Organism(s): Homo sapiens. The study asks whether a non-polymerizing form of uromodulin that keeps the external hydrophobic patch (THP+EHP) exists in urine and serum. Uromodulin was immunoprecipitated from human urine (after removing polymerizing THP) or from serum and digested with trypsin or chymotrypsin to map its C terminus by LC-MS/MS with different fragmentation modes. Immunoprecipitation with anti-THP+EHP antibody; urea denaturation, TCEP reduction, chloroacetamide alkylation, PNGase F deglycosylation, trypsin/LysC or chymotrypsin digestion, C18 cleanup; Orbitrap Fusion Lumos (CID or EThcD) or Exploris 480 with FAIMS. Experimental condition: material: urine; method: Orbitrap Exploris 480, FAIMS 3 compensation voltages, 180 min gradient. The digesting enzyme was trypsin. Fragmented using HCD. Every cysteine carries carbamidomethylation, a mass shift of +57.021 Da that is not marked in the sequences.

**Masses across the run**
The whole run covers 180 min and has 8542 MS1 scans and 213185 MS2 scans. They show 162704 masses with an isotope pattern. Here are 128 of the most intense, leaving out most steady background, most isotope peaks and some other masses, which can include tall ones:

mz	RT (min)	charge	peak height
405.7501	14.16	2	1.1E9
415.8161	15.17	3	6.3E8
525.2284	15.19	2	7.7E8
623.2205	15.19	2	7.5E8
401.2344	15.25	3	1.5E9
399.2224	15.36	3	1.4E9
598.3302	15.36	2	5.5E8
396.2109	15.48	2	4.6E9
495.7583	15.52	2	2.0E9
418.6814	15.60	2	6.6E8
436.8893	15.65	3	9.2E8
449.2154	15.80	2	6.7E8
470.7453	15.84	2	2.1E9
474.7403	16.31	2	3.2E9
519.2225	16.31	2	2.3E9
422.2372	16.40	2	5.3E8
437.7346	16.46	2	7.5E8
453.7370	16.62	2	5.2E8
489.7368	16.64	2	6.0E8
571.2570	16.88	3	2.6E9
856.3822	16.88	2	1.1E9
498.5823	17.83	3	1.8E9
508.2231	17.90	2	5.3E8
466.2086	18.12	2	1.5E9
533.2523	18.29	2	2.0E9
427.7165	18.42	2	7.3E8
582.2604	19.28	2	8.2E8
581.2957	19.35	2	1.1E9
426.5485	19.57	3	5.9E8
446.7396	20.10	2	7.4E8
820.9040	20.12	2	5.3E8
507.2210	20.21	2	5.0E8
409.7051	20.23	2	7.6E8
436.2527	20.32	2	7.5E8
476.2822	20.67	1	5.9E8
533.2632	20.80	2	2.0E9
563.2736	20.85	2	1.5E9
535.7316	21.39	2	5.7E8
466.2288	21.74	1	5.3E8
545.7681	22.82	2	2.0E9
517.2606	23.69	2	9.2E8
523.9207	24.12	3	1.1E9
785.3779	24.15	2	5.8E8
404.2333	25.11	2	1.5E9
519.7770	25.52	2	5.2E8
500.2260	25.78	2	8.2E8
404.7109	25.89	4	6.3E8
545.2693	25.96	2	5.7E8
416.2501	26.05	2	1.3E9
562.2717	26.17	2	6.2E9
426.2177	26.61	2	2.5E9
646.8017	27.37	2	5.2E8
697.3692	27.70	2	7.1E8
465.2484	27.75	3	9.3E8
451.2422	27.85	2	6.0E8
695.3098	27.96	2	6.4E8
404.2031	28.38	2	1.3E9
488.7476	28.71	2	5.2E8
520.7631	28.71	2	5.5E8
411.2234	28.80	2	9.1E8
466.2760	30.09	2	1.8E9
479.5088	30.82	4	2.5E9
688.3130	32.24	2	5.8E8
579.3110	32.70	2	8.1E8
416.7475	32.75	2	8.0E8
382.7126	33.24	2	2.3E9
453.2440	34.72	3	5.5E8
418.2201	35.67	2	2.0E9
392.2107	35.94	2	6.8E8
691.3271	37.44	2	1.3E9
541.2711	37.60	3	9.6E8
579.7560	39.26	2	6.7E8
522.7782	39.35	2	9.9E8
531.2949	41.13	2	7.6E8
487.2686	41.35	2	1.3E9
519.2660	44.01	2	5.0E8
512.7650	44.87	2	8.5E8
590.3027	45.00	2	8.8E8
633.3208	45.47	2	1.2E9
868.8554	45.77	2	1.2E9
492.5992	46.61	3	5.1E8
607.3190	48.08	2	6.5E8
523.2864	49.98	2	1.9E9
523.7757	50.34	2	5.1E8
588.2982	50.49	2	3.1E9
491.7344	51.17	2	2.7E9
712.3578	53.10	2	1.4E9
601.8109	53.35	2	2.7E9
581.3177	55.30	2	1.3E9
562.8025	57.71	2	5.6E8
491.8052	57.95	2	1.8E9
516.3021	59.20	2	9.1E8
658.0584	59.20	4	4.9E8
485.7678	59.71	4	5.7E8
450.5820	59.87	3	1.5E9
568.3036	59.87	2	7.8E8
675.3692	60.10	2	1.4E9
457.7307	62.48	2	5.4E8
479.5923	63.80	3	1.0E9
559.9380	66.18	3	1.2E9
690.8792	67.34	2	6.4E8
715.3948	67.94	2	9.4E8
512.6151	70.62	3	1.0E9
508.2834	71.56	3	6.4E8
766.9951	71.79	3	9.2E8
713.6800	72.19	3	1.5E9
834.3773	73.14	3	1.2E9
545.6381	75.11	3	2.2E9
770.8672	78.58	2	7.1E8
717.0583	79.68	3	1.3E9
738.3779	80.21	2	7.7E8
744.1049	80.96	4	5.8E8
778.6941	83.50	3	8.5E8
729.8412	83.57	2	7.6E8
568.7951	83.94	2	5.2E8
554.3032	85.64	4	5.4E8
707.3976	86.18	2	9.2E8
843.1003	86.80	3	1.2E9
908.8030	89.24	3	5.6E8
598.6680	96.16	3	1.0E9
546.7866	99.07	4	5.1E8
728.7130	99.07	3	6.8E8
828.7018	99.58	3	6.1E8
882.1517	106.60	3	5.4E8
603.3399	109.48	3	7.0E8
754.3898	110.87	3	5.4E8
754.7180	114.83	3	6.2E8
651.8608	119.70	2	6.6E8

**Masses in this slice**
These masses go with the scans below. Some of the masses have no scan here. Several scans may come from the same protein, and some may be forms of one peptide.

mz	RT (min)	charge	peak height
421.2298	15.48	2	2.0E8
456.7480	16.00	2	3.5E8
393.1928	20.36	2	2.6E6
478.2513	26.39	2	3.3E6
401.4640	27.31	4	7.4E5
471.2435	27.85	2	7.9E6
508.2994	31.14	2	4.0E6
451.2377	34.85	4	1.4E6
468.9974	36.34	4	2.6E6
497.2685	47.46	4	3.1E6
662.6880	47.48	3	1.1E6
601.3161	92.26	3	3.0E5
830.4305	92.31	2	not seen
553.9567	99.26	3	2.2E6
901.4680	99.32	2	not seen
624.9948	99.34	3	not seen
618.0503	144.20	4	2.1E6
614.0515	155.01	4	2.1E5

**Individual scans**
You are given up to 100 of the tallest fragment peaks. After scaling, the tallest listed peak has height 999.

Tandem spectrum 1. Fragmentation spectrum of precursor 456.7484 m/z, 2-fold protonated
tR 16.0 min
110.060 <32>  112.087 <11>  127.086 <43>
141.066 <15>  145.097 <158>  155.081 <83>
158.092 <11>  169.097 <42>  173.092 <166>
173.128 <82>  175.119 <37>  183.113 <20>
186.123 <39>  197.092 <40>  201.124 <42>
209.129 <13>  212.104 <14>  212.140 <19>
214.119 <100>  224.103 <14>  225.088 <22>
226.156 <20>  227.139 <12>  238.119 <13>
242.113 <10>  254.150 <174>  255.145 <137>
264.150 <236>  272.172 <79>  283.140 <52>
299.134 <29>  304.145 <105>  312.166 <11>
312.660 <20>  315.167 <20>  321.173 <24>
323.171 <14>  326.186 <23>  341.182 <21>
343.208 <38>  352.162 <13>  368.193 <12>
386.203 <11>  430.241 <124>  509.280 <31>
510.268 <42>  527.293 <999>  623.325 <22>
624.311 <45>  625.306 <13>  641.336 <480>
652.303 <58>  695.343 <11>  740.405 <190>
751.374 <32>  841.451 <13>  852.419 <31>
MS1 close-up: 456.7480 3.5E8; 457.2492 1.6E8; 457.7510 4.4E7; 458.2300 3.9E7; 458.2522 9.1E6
Peak assignments: 175.119 [y1 +R]; 272.172 [y2 +P]; 343.208 [y3 +A]; 430.241 [y4 +S]; 527.293 [y5 +P]; 264.150 [y5++]; 321.173 [y6++ +N]; 740.405 [y7 +V]; 841.451 [y8 +T]; 173.092 [b2 +AT]; 386.203 [b4 +VN]; 158.092 [y1-NH3]; 255.145 [y2-NH3]; 326.186 [y3-NH3]; 509.280 [y5-H2O]; 510.268 [y5-NH3]; 312.166 [y6-H2O++]; 312.660 [y6-NH3++]; 155.081 [b2-H2O]; 254.150 [b3-H2O]; 368.193 [b4-H2O]; 145.097 [a2]; 169.097 [internal AP]; 173.128 [internal TV-CO]; 183.113 [internal TV-H2O]; 186.123 [internal VN-CO]; 201.124 [internal TV]; 212.104 [internal NP]; 214.119 [internal VN]; 299.134 [internal NPS]; 315.167 [internal TVN]; 112.087 [R-NH3 immonium]
Possible sequences: {"ATVNPSAPR": "99%"}
From: Monocyte differentiation antigen CD14 (CD14, P08571)

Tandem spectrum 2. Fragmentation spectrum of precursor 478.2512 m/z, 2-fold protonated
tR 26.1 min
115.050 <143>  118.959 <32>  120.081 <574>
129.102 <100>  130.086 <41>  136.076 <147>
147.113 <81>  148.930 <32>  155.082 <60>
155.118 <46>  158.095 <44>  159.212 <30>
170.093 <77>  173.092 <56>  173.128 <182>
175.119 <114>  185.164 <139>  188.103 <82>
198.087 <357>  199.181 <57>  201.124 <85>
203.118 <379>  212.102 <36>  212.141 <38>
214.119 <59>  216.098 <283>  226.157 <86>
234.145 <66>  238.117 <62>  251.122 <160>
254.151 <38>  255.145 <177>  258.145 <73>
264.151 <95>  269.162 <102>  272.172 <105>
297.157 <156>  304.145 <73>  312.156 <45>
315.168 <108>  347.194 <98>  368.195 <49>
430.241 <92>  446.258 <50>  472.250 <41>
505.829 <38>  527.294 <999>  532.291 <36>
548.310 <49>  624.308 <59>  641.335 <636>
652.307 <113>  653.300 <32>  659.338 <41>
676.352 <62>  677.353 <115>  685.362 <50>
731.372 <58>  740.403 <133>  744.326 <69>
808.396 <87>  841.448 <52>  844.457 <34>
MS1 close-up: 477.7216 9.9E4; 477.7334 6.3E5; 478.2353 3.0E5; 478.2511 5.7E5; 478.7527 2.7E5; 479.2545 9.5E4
Compared with scan 1, the neutral mass is about 43.01 Da heavier. Recurring here: scan 1's y1, y2, y4, y5, y5++, y7 and y8. Shifted by that mass: scan 1's b2 to 216.098.
Peak assignments: 175.119 [y1 +R]; 272.172 [y2 +P]; 430.241 [y4 +SA]; 527.294 [y5 +P]; 264.151 [y5++]; 641.335 [y6 +N]; 740.403 [y7 +V]; 841.448 [y8 +T]; 115.050 [b1 +[Carbamyl]-A]; 216.098 [b2 +T]; 315.168 [b3 +V]; 158.095 [y1-NH3]; 255.145 [y2-NH3]; 624.308 [y6-NH3]; 198.087 [b2-H2O]; 297.157 [b3-H2O]; 188.103 [a2]; 173.128 [internal TV-CO]; 201.124 [internal TV]; 212.102 [internal NP]; 214.119 [internal VN]
Possible sequences: {"[Carbamyl]-ATVNPSAPR": "90%"}
From: Monocyte differentiation antigen CD14 (CD14, P08571)

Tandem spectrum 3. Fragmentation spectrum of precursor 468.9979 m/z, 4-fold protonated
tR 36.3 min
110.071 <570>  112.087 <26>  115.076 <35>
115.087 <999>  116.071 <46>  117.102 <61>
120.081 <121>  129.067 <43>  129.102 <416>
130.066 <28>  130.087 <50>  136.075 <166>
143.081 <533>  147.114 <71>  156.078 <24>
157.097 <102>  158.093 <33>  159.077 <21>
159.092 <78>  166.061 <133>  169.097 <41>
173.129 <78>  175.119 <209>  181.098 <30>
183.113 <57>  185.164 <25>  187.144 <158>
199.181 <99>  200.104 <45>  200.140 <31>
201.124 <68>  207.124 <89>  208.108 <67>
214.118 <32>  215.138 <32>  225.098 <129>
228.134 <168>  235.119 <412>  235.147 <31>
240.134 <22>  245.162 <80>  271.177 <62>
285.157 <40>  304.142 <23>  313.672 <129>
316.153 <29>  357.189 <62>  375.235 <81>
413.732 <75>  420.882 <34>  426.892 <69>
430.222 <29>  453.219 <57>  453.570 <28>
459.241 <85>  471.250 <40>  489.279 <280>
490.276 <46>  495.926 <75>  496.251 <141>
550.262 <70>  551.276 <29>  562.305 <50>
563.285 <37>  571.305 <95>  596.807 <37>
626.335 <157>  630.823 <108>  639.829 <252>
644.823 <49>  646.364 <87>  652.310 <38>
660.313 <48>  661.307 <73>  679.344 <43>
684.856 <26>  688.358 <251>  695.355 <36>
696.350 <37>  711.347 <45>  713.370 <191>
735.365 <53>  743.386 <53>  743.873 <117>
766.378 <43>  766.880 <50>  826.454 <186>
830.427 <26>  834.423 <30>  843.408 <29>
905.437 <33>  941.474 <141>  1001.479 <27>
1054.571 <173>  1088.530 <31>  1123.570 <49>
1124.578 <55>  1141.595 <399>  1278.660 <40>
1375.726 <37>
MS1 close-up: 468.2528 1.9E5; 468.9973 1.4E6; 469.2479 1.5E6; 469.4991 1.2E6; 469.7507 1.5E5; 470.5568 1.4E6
Peak assignments: 175.119 [y1 +R]; 375.235 [y3 +SL]; 489.279 [y4 +N]; 626.335 [y5 +H]; 313.672 [y5++]; 713.370 [y6 +S]; 357.189 [y6++]; 826.454 [y7 +L]; 413.732 [y7++]; 941.474 [y8 +D]; 471.250 [y8++]; 1054.571 [y9 +L]; 1141.595 [y10 +S]; 571.305 [y10++]; 1278.660 [y11 +H]; 639.829 [y11++]; 426.892 [y11+++]; 1375.726 [y12 +P]; 688.358 [y12++]; 459.241 [y12+++]; 830.427 [y15++ +GVQ]; 143.081 [b2 +AA]; 214.118 [b3 +A]; 158.093 [y1-NH3]; 271.177 [y2-NH3]; 695.355 [y6-H2O]; 696.350 [y6-NH3]; 1123.570 [y10-H2O]; 1124.578 [y10-NH3]; 562.305 [y10-H2O++]; 630.823 [y11-H2O++]; 679.344 [y12-H2O++]; 743.386 [y13-H2O++]; 743.873 [y13-NH3++]; 115.087 [a2]; 129.067 [internal AG]; 129.102 [internal GV-CO]; 157.097 [internal GV]; 173.129 [internal SL-CO]; 183.113 [internal SL-H2O]; 200.104 [internal AAG]; 200.140 [internal VQ-CO]; 201.124 [internal SL]; 207.124 [internal PH-CO]; 225.098 [internal HS]; 228.134 [internal VQ]; 235.119 [internal PH]; 285.157 [internal GVQ]; 316.153 [internal SLD]; 550.262 [internal PHSLD]; 110.071 [H immonium]; 112.087 [R-NH3 immonium]
Possible sequences: {"AAAGVQPHSLDLSHNSLR": "99%"}
From: Monocyte differentiation antigen CD14 (CD14, P08571)

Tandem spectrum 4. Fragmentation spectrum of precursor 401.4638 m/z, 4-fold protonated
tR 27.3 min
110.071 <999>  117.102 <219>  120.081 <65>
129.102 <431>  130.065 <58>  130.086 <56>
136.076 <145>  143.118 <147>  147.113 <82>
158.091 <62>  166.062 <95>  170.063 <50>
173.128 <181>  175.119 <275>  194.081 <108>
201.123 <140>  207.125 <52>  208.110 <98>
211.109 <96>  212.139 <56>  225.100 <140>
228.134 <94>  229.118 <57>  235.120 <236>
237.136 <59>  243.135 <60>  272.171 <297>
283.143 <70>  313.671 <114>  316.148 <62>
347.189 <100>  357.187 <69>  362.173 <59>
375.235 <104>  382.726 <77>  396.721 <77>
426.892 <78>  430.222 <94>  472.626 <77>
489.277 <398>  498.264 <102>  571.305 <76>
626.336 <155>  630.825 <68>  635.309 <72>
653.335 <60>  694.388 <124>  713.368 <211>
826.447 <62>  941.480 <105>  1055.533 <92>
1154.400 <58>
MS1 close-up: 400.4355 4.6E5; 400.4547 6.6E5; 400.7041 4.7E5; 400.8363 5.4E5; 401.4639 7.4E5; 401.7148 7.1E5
Against scan 3, the neutral mass is about 270.14 Da lighter. Shared peaks include that scan's y5, y5++, y6, y6++, y7, y8, y10++ and y11+++.
Peak assignments: 175.119 [y1 +R]; 375.235 [y3 +SL]; 489.277 [y4 +N]; 626.336 [y5 +H]; 313.671 [y5++]; 713.368 [y6 +S]; 357.187 [y6++]; 826.447 [y7 +L]; 941.480 [y8 +D]; 571.305 [y10++ +SL]; 426.892 [y11+++ +H]; 228.134 [b2 +VQ]; 158.091 [y1-NH3]; 630.825 [y11-H2O++]; 211.109 [b2-NH3]; 173.128 [internal SL-CO]; 201.123 [internal SL]; 207.125 [internal PH-CO]; 225.100 [internal HS]; 229.118 [internal LD]; 235.120 [internal PH]; 316.148 [internal SLD]; 110.071 [H immonium]
Possible sequences: {"VQPHSLDLSHNSLR": "99%"}
From: Monocyte differentiation antigen CD14 (CD14, P08571)

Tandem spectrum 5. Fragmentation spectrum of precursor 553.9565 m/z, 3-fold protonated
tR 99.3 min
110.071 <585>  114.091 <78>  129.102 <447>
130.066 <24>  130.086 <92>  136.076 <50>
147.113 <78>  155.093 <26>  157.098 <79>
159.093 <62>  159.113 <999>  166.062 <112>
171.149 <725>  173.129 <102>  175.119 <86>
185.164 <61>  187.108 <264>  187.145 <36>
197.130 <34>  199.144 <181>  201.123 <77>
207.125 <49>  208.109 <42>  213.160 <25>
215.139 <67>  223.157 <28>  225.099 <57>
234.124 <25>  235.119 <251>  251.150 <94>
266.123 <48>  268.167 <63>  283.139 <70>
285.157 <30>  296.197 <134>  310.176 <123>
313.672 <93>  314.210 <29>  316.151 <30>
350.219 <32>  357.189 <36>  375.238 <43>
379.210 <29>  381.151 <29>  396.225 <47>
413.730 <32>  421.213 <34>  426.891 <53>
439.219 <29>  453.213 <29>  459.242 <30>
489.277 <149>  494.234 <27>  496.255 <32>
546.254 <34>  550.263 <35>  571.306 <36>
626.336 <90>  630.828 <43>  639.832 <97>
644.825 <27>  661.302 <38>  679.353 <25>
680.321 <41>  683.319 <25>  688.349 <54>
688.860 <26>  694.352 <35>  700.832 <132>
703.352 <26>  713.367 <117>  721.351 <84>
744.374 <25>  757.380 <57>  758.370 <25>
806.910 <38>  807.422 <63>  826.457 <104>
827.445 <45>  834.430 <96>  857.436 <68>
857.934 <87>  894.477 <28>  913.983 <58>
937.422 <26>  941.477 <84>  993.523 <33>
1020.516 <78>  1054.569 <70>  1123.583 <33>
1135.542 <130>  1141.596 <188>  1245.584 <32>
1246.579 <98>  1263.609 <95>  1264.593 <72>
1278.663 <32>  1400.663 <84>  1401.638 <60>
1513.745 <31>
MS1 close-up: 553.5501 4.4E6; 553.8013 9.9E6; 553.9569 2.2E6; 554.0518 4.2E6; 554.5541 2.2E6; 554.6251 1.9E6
Against scan 4, this peptide measures about 57.02 Da heavier. Shared peaks include that scan's y4, y5, y5++, y6, y6++, y7, y8 and y10++. Shifted by that mass: that scan's b2 to 285.157 (b3 here).
Peak assignments: 175.119 [y1 +R]; 375.238 [y3 +SL]; 489.277 [y4 +N]; 626.336 [y5 +H]; 313.672 [y5++]; 713.367 [y6 +S]; 357.189 [y6++]; 826.457 [y7 +L]; 413.730 [y7++]; 941.477 [y8 +D]; 1054.569 [y9 +L]; 1141.596 [y10 +S]; 571.306 [y10++]; 1278.663 [y11 +H]; 639.832 [y11++]; 688.349 [y12++ +P]; 459.242 [y12+++]; 157.098 [b2 +GV]; 285.157 [b3 +Q]; 1123.583 [y10-H2O]; 630.828 [y11-H2O++]; 679.353 [y12-H2O++]; 129.102 [a2]; 316.151 [internal SLD]; 453.213 [internal HSLD]; 550.263 [internal PHSLD]; 110.071 [H immonium]
Possible sequences: {"GVQPHSLDLSHNSLR": "99%"}
From: Monocyte differentiation antigen CD14 (CD14, P08571)

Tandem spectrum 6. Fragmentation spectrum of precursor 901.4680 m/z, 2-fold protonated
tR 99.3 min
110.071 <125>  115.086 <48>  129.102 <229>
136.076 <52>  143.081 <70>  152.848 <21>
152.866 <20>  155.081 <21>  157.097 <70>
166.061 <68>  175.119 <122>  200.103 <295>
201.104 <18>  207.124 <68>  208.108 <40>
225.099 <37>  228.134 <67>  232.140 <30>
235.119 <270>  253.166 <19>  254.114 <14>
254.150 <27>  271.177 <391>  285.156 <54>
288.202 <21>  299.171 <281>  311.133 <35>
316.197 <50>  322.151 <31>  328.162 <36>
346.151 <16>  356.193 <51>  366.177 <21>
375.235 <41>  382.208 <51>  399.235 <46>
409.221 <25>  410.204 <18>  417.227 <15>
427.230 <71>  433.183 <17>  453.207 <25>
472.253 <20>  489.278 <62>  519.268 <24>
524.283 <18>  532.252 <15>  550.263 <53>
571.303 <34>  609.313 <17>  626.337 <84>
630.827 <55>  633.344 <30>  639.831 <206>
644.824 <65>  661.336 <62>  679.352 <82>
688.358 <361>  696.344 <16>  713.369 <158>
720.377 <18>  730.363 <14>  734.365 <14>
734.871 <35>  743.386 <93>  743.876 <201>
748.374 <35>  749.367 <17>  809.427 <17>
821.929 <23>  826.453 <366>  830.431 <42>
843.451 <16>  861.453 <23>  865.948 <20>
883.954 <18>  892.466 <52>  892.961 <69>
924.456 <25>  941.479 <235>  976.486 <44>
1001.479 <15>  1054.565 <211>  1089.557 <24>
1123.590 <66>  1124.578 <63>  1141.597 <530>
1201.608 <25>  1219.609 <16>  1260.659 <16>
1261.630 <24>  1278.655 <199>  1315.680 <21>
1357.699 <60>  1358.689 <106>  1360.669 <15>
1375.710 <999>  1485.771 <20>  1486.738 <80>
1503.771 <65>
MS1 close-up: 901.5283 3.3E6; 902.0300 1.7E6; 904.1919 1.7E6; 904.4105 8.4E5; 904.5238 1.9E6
Relative to scan 3, the neutral mass is about 71.04 Da lighter. The peaks in common include scan 3's y9, y10, y10++, y11, y11++, y12, y12++ and y15++.
Peak assignments: 175.119 [y1 +R]; 288.202 [y2 +L]; 375.235 [y3 +S]; 489.278 [y4 +N]; 626.337 [y5 +H]; 713.369 [y6 +S]; 826.453 [y7 +L]; 941.479 [y8 +D]; 1054.565 [y9 +L]; 1141.597 [y10 +S]; 571.303 [y10++]; 1278.655 [y11 +H]; 639.831 [y11++]; 1375.710 [y12 +P]; 688.358 [y12++]; 1503.771 [y13 +Q]; 830.431 [y15++ +GV]; 865.948 [y16++ +A]; 143.081 [b2 +AA]; 200.103 [b3 +G]; 299.171 [b4 +V]; 427.230 [b5 +Q]; 524.283 [b6 +P]; 661.336 [b7 +H]; 748.374 [b8 +S]; 861.453 [b9 +L]; 976.486 [b10 +D]; 271.177 [y2-NH3]; 472.253 [y4-NH3]; 609.313 [y5-NH3]; 696.344 [y6-NH3]; 809.427 [y7-NH3]; 924.456 [y8-NH3]; 519.268 [y9-NH3++]; 1123.590 [y10-H2O]; 1124.578 [y10-NH3]; 1261.630 [y11-NH3]; 630.827 [y11-H2O++]; 1357.699 [y12-H2O]; 1358.689 [y12-NH3]; 679.352 [y12-H2O++]; 1486.738 [y13-NH3]; 743.386 [y13-H2O++]; 743.876 [y13-NH3++]; 409.221 [b5-H2O]; 410.204 [b5-NH3]; 730.363 [b8-H2O]; 366.177 [b8-NH3++]; 843.451 [b9-H2O]; 115.086 [a2]; 399.235 [a5]; 633.344 [a7]; 720.377 [a8]; 892.466 [precursor-H2O++]; 892.961 [precursor-NH3++]; 129.102 [internal GV-CO]; 157.097 [internal GV]; 207.124 [internal PH-CO]; 225.099 [internal HS]; 228.134 [internal VQ]; 235.119 [internal PH]; 285.156 [internal GVQ]; 322.151 [internal PHS]; 356.193 [internal AGVQ]; 382.208 [internal GVQP]; 453.207 [internal HSLD]; 550.263 [internal PHSLD]; 110.071 [H immonium]; 201.104 [b3 isotope]
Possible sequences: {"AAGVQPHSLDLSHNSLR": "99%"}
From: Monocyte differentiation antigen CD14 (CD14, P08571)

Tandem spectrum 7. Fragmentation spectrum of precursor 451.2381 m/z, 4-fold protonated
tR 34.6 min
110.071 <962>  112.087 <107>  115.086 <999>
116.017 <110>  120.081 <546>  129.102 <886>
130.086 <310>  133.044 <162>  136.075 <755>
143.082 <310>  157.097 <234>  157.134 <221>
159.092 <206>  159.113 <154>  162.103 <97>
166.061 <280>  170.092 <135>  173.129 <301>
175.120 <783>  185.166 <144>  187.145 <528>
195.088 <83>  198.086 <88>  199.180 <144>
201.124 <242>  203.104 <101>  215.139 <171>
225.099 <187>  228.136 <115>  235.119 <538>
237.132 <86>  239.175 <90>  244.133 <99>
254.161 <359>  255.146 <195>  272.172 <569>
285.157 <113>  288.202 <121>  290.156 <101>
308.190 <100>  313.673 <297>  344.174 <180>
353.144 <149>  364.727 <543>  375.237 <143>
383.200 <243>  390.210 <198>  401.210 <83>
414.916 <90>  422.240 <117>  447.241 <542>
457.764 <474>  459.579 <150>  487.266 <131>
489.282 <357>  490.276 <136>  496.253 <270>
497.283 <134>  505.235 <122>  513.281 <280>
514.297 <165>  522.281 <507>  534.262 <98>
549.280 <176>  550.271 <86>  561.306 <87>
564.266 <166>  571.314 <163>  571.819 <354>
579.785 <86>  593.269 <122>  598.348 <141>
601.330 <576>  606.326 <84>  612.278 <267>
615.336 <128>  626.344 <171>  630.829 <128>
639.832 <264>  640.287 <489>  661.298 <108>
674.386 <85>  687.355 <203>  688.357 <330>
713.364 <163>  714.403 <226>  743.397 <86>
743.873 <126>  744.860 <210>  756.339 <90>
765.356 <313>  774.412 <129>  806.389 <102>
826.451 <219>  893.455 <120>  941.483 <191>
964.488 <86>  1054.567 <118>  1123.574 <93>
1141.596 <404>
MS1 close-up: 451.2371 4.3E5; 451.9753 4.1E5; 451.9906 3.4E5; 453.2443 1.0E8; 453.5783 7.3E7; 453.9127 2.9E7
The same neutral mass as scan 6, at another charge, but 65 min earlier. Shared peaks include scan 6's y5, y6, y7, y8, y9, y10, y11++ and y12++.
Peak assignments: 175.120 [y1 +R]; 288.202 [y2 +L]; 375.237 [y3 +S]; 489.282 [y4 +N]; 626.344 [y5 +H]; 313.673 [y5++]; 713.364 [y6 +S]; 826.451 [y7 +L]; 941.483 [y8 +D]; 1054.567 [y9 +L]; 1141.596 [y10 +S]; 639.832 [y11++ +H]; 688.357 [y12++ +P]; 143.082 [b2 +AA]; 1123.574 [y10-H2O]; 630.829 [y11-H2O++]; 743.873 [y13-NH3++]; 115.086 [a2]; 228.136 [internal AGV]; 285.157 [internal GVQ]; 110.071 [H immonium]; 112.087 [R-NH3 immonium]
Possible sequences: {"AAGVQPHSLDLSHNSLR": "99%"}
From: Monocyte differentiation antigen CD14 (CD14, P08571)

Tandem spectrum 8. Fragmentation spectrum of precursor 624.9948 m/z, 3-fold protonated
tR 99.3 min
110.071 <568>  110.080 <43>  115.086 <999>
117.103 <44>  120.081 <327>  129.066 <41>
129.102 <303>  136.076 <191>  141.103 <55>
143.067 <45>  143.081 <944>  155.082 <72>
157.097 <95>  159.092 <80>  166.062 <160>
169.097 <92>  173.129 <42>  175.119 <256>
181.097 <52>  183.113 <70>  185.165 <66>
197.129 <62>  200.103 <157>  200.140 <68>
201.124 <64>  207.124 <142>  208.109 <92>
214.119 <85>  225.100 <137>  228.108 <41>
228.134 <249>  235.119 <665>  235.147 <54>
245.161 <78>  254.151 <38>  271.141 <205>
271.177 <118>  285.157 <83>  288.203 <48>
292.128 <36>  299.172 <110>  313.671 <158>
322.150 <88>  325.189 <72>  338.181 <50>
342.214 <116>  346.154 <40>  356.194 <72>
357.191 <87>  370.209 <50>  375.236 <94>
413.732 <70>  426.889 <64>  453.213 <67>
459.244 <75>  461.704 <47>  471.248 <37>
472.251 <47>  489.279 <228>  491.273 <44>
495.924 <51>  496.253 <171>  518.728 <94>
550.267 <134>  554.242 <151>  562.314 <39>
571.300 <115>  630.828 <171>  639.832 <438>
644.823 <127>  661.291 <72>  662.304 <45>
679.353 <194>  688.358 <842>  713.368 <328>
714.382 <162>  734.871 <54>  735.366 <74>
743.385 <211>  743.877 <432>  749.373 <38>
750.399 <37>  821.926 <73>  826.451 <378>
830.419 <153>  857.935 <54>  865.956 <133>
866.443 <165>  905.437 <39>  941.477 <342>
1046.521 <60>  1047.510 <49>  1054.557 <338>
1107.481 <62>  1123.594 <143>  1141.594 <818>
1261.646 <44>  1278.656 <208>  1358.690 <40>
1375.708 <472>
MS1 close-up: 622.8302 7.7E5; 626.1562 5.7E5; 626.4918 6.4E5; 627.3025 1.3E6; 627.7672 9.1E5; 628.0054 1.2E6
Same neutral mass as scan 3, in a different charge state, but 63 min later. Recurring here: that scan's y8++, y9, y10, y10++, y11, y11++, y12 and y12++.
Peak assignments: 175.119 [y1 +R]; 288.203 [y2 +L]; 375.236 [y3 +S]; 489.279 [y4 +N]; 313.671 [y5++ +H]; 713.368 [y6 +S]; 357.191 [y6++]; 826.451 [y7 +L]; 413.732 [y7++]; 941.477 [y8 +D]; 471.248 [y8++]; 1054.557 [y9 +L]; 1141.594 [y10 +S]; 571.300 [y10++]; 1278.656 [y11 +H]; 639.832 [y11++]; 1375.708 [y12 +P]; 688.358 [y12++]; 865.956 [y16++]; 143.081 [b2 +AA]; 214.119 [b3 +A]; 271.141 [b4 +G]; 370.209 [b5 +V]; 1047.510 [b11]; 271.177 [y2-NH3]; 472.251 [y4-NH3]; 1123.594 [y10-H2O]; 630.828 [y11-H2O++]; 1358.690 [y12-NH3]; 679.353 [y12-H2O++]; 743.385 [y13-H2O++]; 743.877 [y13-NH3++]; 821.926 [y15-NH3++]; 115.086 [a2]; 342.214 [a5]; 129.066 [internal AG]; 129.102 [internal GV-CO]; 157.097 [internal GV]; 173.129 [internal SL-CO]; 183.113 [internal SL-H2O]; 200.103 [internal AAG]; 200.140 [internal VQ-CO]; 201.124 [internal SL]; 207.124 [internal PH-CO]; 225.100 [internal HS]; 228.134 [internal VQ]; 235.119 [internal PH]; 285.157 [internal GVQ]; 299.172 [internal AAGV]; 322.150 [internal PHS]; 325.189 [internal VQP]; 338.181 [internal HSL]; 356.194 [internal AGVQ]; 110.071 [H immonium]
Possible sequences: {"AAAGVQPHSLDLSHNSLR": "99%"}
From: Monocyte differentiation antigen CD14 (CD14, P08571)

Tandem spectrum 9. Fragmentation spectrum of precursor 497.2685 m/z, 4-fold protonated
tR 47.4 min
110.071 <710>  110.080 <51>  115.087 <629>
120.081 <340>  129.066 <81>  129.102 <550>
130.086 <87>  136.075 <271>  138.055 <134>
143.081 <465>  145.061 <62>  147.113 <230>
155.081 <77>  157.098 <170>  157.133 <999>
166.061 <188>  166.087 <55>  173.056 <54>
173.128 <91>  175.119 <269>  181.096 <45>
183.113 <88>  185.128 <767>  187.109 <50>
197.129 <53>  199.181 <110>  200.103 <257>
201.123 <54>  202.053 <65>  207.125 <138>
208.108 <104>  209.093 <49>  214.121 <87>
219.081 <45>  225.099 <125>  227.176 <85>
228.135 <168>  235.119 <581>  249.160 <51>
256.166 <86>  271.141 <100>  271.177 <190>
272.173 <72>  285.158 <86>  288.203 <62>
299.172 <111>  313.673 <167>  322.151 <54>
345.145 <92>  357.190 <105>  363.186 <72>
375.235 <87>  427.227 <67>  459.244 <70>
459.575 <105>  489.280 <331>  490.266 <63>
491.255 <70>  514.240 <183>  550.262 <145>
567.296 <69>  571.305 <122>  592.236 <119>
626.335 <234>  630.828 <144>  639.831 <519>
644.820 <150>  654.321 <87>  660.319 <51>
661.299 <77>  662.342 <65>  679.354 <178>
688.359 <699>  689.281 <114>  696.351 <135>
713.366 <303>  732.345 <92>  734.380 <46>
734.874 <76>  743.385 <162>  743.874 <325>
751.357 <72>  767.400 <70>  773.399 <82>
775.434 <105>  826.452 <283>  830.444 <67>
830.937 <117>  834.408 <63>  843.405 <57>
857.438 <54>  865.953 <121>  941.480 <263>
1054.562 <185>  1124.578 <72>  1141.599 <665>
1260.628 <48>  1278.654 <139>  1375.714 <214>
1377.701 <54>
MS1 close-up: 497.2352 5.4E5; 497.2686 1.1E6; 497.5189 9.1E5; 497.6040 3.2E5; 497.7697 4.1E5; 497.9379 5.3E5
Compared with scan 8, this peptide measures about 113.08 Da heavier. Shared peaks include that scan's y9, y10, y10++, y11, y11++, y12, y12++ and y16++. Shifted by that mass: scan 8's b2 to 256.166 (b3 here).
Peak assignments: 175.119 [y1 +R]; 288.203 [y2 +L]; 375.235 [y3 +S]; 489.280 [y4 +N]; 626.335 [y5 +H]; 313.673 [y5++]; 713.366 [y6 +S]; 357.190 [y6++]; 826.452 [y7 +L]; 941.480 [y8 +D]; 1054.562 [y9 +L]; 1141.599 [y10 +S]; 571.305 [y10++]; 1278.654 [y11 +H]; 639.831 [y11++]; 1375.714 [y12 +P]; 688.359 [y12++]; 459.244 [y12+++]; 830.444 [y15++ +GVQ]; 865.953 [y16++ +A]; 185.128 [b2 +LA]; 256.166 [b3 +A]; 271.177 [y2-NH3]; 696.351 [y6-NH3]; 1124.578 [y10-NH3]; 630.828 [y11-H2O++]; 679.354 [y12-H2O++]; 743.385 [y13-H2O++]; 743.874 [y13-NH3++]; 857.438 [y16-NH3++]; 157.133 [a2]; 115.087 [internal AA-CO]; 129.066 [internal AG]; 129.102 [internal GV-CO]; 143.081 [internal AA]; 157.098 [internal GV]; 173.128 [internal SL-CO]; 183.113 [internal SL-H2O]; 200.103 [internal AAG]; 201.123 [internal SL]; 207.125 [internal PH-CO]; 214.121 [internal AAA]; 225.099 [internal HS]; 228.135 [internal VQ]; 235.119 [internal PH]; 271.141 [internal AAAG]; 285.158 [internal GVQ]; 299.172 [internal AAGV]; 322.151 [internal PHS]; 550.262 [internal PHSLD]; 110.071 [H immonium]; 459.575 [y12+++ isotope]
Possible sequences: {"LAAAGVQPHSLDLSHNSLR": "99%"}
From: Monocyte differentiation antigen CD14 (CD14, P08571)

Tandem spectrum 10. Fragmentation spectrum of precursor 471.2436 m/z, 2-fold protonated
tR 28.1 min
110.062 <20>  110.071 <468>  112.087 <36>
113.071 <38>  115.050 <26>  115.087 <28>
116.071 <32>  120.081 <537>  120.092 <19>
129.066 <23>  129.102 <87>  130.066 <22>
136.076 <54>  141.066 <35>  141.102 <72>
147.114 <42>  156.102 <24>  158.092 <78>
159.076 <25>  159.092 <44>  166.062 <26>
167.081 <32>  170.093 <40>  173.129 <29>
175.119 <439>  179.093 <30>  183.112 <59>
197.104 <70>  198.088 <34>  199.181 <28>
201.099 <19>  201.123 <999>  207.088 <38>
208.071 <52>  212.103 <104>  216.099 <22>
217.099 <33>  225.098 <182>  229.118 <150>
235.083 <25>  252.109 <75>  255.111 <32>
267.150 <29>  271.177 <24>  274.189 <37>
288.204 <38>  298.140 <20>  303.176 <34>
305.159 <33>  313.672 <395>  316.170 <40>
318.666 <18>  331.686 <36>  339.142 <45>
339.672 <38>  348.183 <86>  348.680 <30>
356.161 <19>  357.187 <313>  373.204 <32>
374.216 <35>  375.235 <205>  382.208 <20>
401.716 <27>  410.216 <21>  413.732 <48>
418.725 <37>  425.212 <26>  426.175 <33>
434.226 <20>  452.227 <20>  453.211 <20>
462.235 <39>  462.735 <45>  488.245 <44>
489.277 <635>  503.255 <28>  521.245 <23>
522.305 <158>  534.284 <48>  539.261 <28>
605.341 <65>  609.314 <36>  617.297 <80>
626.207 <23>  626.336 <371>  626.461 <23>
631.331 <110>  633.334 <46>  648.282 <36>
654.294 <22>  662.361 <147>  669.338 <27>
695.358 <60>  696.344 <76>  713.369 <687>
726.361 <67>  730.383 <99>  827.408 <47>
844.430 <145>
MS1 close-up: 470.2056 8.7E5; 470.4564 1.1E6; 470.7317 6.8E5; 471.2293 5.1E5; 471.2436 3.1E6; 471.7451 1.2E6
Relative to scan 4, the neutral mass is about 661.35 Da lighter. Recurring here: scan 4's y1, y3, y4, y5, y5++, y6 and y6++.
Peak assignments: 175.119 [y1 +R]; 288.204 [y2 +L]; 375.235 [y3 +S]; 489.277 [y4 +N]; 626.336 [y5 +H]; 313.672 [y5++]; 713.369 [y6 +S]; 357.187 [y6++]; 413.732 [y7++ +L]; 229.118 [b2 +DL]; 453.211 [b4 +SH]; 158.092 [y1-NH3]; 271.177 [y2-NH3]; 609.314 [y5-NH3]; 305.159 [y5-NH3++]; 695.358 [y6-H2O]; 696.344 [y6-NH3]; 348.183 [y6-H2O++]; 298.140 [b3-H2O]; 201.123 [a2]; 425.212 [a4]; 462.235 [precursor-H2O++]; 462.735 [precursor-NH3++]; 197.104 [internal SH-CO]; 207.088 [internal SH-H2O]; 225.098 [internal SH]; 252.109 [internal HN]; 339.142 [internal SHN]; 426.175 [internal SHNS]; 452.227 [internal LSHN]; 110.071 [H immonium]; 112.087 [R-NH3 immonium]
Possible sequences: {"DLSHNSLR": "99%"}
From: Monocyte differentiation antigen CD14 (CD14, P08571)

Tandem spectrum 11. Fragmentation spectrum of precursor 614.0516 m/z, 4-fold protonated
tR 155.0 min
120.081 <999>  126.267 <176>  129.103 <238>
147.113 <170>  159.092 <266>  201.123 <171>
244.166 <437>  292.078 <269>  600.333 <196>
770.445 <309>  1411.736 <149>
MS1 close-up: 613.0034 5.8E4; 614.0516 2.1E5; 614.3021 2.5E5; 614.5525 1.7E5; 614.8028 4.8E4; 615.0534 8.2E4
Peak assignments: 147.113 [y1 +K]; 244.166 [y2 +P]; 600.333 [y5 +EQV]; 770.445 [y7 +GL]; 292.078 [b2 +CM]; 129.103 [y1-H2O]; 201.123 [internal SL]; 120.081 [F immonium]; 159.092 [W immonium]
Possible sequences: {"CMWSSALNSLN[Deamidated]LSFAGLEQVPK": "30%", "CMWSSALN[Deamidated]SLNLSFAGLEQVPK": "30%", "something unlisted": "40%"}
From: Monocyte differentiation antigen CD14 (CD14, P08571), if the peptide is right

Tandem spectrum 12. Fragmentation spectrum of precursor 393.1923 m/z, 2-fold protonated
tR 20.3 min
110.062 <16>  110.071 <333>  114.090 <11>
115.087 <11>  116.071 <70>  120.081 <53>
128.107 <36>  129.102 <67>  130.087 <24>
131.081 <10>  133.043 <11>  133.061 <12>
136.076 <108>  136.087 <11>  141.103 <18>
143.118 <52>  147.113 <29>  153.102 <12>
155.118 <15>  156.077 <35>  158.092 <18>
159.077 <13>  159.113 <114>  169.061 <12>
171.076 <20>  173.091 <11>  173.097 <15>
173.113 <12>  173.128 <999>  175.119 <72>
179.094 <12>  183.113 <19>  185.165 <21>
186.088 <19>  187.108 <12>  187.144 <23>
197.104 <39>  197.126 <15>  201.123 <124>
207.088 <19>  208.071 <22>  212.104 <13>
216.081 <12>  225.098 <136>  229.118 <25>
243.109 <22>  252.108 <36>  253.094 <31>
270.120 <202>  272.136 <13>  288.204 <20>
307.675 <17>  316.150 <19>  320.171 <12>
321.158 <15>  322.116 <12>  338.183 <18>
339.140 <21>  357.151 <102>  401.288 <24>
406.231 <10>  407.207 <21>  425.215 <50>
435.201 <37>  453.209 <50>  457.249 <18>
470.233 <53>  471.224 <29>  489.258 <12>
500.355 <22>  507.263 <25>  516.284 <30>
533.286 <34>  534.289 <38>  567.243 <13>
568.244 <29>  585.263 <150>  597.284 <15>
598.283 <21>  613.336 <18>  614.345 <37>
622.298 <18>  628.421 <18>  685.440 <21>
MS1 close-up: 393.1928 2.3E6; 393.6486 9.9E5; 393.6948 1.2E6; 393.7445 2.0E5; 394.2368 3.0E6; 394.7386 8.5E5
Peak assignments: 133.061 [y1 +N]; 270.120 [y2 +H]; 357.151 [y3 +S]; 470.233 [y4 +L]; 585.263 [y5 +D]; 201.123 [b2 +SL]; 316.150 [b3 +D]; 252.108 [y2-H2O]; 253.094 [y2-NH3]; 339.140 [y3-H2O]; 453.209 [y4-NH3]; 183.113 [b2-H2O]; 173.128 [a2]; 197.104 [internal SH-CO]; 207.088 [internal SH-H2O]; 225.098 [internal SH]; 229.118 [internal LD]; 320.171 [internal LSH-H2O]; 338.183 [internal LSH]; 110.071 [H immonium]
Possible sequences: {"SLDLSHN": "98%"}
From: Monocyte differentiation antigen CD14 (CD14, P08571) (or a close relative)

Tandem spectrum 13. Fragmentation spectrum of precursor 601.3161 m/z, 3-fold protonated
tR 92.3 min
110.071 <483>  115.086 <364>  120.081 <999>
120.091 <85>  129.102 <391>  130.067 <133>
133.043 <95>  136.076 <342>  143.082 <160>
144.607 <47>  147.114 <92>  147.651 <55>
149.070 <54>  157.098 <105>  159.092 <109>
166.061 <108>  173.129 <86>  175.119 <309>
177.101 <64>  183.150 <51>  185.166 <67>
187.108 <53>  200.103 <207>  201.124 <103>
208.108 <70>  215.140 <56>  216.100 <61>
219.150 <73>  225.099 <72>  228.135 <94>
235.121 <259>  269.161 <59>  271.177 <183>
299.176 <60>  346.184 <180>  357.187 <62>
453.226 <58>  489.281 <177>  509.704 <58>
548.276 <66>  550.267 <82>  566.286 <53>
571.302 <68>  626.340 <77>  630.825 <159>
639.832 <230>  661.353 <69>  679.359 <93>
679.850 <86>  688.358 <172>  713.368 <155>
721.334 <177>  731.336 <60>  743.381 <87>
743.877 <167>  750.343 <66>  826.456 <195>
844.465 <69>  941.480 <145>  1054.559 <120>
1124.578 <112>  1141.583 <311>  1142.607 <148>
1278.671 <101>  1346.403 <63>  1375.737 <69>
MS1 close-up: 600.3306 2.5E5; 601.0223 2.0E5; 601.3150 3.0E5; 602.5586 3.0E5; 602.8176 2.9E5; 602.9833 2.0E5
The same neutral mass as scan 7, in a different charge state, but 58 min later. The peaks in common include that scan's y5, y6, y7, y8, y9, y10, y11++ and y12++.
Peak assignments: 175.119 [y1 +R]; 144.607 [y2++ +L]; 489.281 [y4 +NS]; 626.340 [y5 +H]; 713.368 [y6 +S]; 357.187 [y6++]; 826.456 [y7 +L]; 941.480 [y8 +D]; 1054.559 [y9 +L]; 1141.583 [y10 +S]; 571.302 [y10++]; 1278.671 [y11 +H]; 639.832 [y11++]; 688.358 [y12++ +P]; 143.082 [b2 +AA]; 200.103 [b3 +G]; 299.176 [b4 +V]; 661.353 [b7 +QPH]; 271.177 [y2-NH3]; 1124.578 [y10-NH3]; 630.825 [y11-H2O++]; 679.359 [y12-H2O++]; 679.850 [y12-NH3++]; 743.381 [y13-H2O++]; 743.877 [y13-NH3++]; 731.336 [b8-NH3]; 115.086 [a2]; 129.102 [internal GV-CO]; 157.098 [internal GV]; 173.129 [internal SL-CO]; 201.124 [internal SL]; 225.099 [internal HS]; 228.135 [internal VQ]; 235.121 [internal PH]; 110.071 [H immonium]
Possible sequences: {"AAGVQPHSLDLSHNSLR": "99%"}
From: Monocyte differentiation antigen CD14 (CD14, P08571)

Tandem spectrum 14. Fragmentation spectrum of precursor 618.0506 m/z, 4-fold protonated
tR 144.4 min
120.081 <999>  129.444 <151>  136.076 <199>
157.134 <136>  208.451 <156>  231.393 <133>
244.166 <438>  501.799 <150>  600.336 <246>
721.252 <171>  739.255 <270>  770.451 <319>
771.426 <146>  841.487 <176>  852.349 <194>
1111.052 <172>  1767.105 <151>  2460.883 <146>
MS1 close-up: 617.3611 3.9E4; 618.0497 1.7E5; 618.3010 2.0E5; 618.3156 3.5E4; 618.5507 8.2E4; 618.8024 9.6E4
Peak assignments: 244.166 [y2 +PK]; 600.336 [y5 +EQV]; 770.451 [y7 +GL]; 841.487 [y8 +A]; 739.255 [b6]; 852.349 [b7 +L]; 721.252 [b6-H2O]; 120.081 [F immonium]
Possible sequences: {"CM[Oxidation]WSSALNSLN[Deamidated]LSFAGLEQVPK": "55%", "CM[Oxidation]WSSALN[Deamidated]SLNLSFAGLEQVPK": "35%"}
From: Monocyte differentiation antigen CD14 (CD14, P08571)

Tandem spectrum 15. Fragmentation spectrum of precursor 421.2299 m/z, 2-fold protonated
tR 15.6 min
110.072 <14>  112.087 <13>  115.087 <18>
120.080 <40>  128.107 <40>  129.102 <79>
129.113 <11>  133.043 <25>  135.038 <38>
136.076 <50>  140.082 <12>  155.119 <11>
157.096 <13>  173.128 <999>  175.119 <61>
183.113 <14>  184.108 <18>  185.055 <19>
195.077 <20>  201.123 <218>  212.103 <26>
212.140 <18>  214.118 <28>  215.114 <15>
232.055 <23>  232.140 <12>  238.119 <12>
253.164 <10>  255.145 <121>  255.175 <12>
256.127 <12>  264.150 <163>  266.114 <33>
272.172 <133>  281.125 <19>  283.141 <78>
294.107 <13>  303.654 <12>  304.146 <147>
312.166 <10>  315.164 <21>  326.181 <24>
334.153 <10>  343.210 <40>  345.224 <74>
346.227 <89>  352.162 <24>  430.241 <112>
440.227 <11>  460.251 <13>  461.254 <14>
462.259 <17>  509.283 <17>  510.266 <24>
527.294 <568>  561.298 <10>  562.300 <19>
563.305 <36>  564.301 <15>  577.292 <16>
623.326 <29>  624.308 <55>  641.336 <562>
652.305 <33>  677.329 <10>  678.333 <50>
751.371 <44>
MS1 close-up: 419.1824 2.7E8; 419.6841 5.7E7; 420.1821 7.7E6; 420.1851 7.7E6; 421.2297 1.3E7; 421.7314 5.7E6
Compared with scan 1, the neutral mass is about 71.04 Da lighter. Shared peaks include scan 1's y1, y2, y3, y4, y5 and y5++. Moved by the same mass: scan 1's b4 to 315.164 (b3 here).
Peak assignments: 175.119 [y1 +R]; 272.172 [y2 +P]; 343.210 [y3 +A]; 430.241 [y4 +S]; 527.294 [y5 +P]; 264.150 [y5++]; 641.336 [y6 +N]; 201.123 [b2 +TV]; 315.164 [b3 +N]; 255.145 [y2-NH3]; 326.181 [y3-NH3]; 509.283 [y5-H2O]; 510.266 [y5-NH3]; 623.326 [y6-H2O]; 624.308 [y6-NH3]; 312.166 [y6-H2O++]; 183.113 [b2-H2O]; 173.128 [a2]; 184.108 [internal NP-CO]; 212.103 [internal NP]; 214.118 [internal VN]; 112.087 [R-NH3 immonium]; 129.113 [R immonium]
Possible sequences: {"TVNPSAPR": "99%"}
From: Monocyte differentiation antigen CD14 (CD14, P08571)

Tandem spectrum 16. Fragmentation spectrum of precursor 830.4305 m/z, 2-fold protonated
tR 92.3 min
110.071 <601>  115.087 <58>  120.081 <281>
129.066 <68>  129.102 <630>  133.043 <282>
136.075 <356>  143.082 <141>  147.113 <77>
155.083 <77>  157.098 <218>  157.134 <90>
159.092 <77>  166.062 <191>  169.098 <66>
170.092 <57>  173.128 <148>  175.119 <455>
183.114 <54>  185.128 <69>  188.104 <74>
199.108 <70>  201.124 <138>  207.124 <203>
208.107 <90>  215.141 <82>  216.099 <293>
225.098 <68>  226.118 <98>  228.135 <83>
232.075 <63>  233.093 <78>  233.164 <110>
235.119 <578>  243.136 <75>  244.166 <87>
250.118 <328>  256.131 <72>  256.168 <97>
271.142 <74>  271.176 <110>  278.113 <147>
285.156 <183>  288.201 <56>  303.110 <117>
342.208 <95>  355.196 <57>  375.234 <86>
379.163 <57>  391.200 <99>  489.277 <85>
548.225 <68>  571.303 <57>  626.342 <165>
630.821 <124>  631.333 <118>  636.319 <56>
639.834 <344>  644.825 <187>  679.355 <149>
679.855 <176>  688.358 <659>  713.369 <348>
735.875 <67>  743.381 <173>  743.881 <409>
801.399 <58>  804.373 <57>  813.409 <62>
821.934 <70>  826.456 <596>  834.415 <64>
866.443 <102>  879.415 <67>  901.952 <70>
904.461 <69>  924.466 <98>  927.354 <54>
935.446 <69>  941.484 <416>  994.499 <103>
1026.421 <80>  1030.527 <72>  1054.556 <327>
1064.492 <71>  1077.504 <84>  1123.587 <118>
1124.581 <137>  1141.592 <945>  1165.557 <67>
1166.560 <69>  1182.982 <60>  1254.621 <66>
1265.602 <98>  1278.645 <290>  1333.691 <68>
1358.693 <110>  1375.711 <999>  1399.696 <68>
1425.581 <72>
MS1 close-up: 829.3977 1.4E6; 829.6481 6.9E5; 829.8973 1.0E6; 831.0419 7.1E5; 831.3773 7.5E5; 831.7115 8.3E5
Same neutral mass as scan 5, at another charge, but 7 min earlier. Shared peaks include scan 5's y7, y8, y9, y10, y10++, y11, y11++ and y12++.
Peak assignments: 175.119 [y1 +R]; 288.201 [y2 +L]; 375.234 [y3 +S]; 489.277 [y4 +N]; 626.342 [y5 +H]; 713.369 [y6 +S]; 826.456 [y7 +L]; 941.484 [y8 +D]; 1054.556 [y9 +L]; 1141.592 [y10 +S]; 571.303 [y10++]; 1278.645 [y11 +H]; 639.834 [y11++]; 1375.711 [y12 +P]; 688.358 [y12++]; 157.098 [b2 +GV]; 285.156 [b3 +Q]; 834.415 [b8]; 743.381 [b14++]; 271.176 [y2-NH3]; 924.466 [y8-NH3]; 1123.587 [y10-H2O]; 1124.581 [y10-NH3]; 630.821 [y11-H2O++]; 1358.693 [y12-NH3]; 679.355 [y12-H2O++]; 679.855 [y12-NH3++]; 743.881 [y13-NH3++]; 129.102 [a2]; 821.934 [precursor-NH3++]; 173.128 [internal SL-CO]; 183.114 [internal SL-H2O]; 201.124 [internal SL]; 207.124 [internal PH-CO]; 225.098 [internal HS]; 226.118 [internal QP]; 228.135 [internal VQ]; 235.119 [internal PH]; 110.071 [H immonium]
Possible sequences: {"GVQPHSLDLSHNSLR": "99%"}
From: Monocyte differentiation antigen CD14 (CD14, P08571)

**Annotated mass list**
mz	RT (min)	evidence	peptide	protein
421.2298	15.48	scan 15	TVNPSAPR	CD14
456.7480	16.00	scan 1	ATVNPSAPR	CD14
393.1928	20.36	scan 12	SLDLSHN	CD14 (or a close relative)
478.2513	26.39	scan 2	[Carbamyl]-ATVNPSAPR	CD14
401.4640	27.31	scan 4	VQPHSLDLSHNSLR	CD14
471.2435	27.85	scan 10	DLSHNSLR	CD14
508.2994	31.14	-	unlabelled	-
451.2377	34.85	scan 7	AAGVQPHSLDLSHNSLR	CD14
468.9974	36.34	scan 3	AAAGVQPHSLDLSHNSLR	CD14
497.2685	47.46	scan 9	LAAAGVQPHSLDLSHNSLR	CD14
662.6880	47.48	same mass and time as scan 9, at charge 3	LAAAGVQPHSLDLSHNSLR	CD14
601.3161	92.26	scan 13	AAGVQPHSLDLSHNSLR	CD14
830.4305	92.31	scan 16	GVQPHSLDLSHNSLR	CD14
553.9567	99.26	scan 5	GVQPHSLDLSHNSLR	CD14
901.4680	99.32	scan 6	AAGVQPHSLDLSHNSLR	CD14
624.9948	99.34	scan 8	AAAGVQPHSLDLSHNSLR	CD14
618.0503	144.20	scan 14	CM[Oxidation]WSSALNSLN[Deamidated]LSFAGLEQVPK (uncertain)	CD14
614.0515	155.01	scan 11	CMWSSALNSLN[Deamidated]LSFAGLEQVPK (only a guess)	CD14, if the peptide is right

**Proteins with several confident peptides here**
- Scans 1, 2, 3, 4, 5, 6, 7, 8, 9, 10, 12, 13, 14, 15 and 16: 10 peptides of Monocyte differentiation antigen CD14 (CD14, P08571). These scans cover residues 244-293 of its 375 residues. 1 of the peptides could also come from a close relative. Scan 11 may belong here too.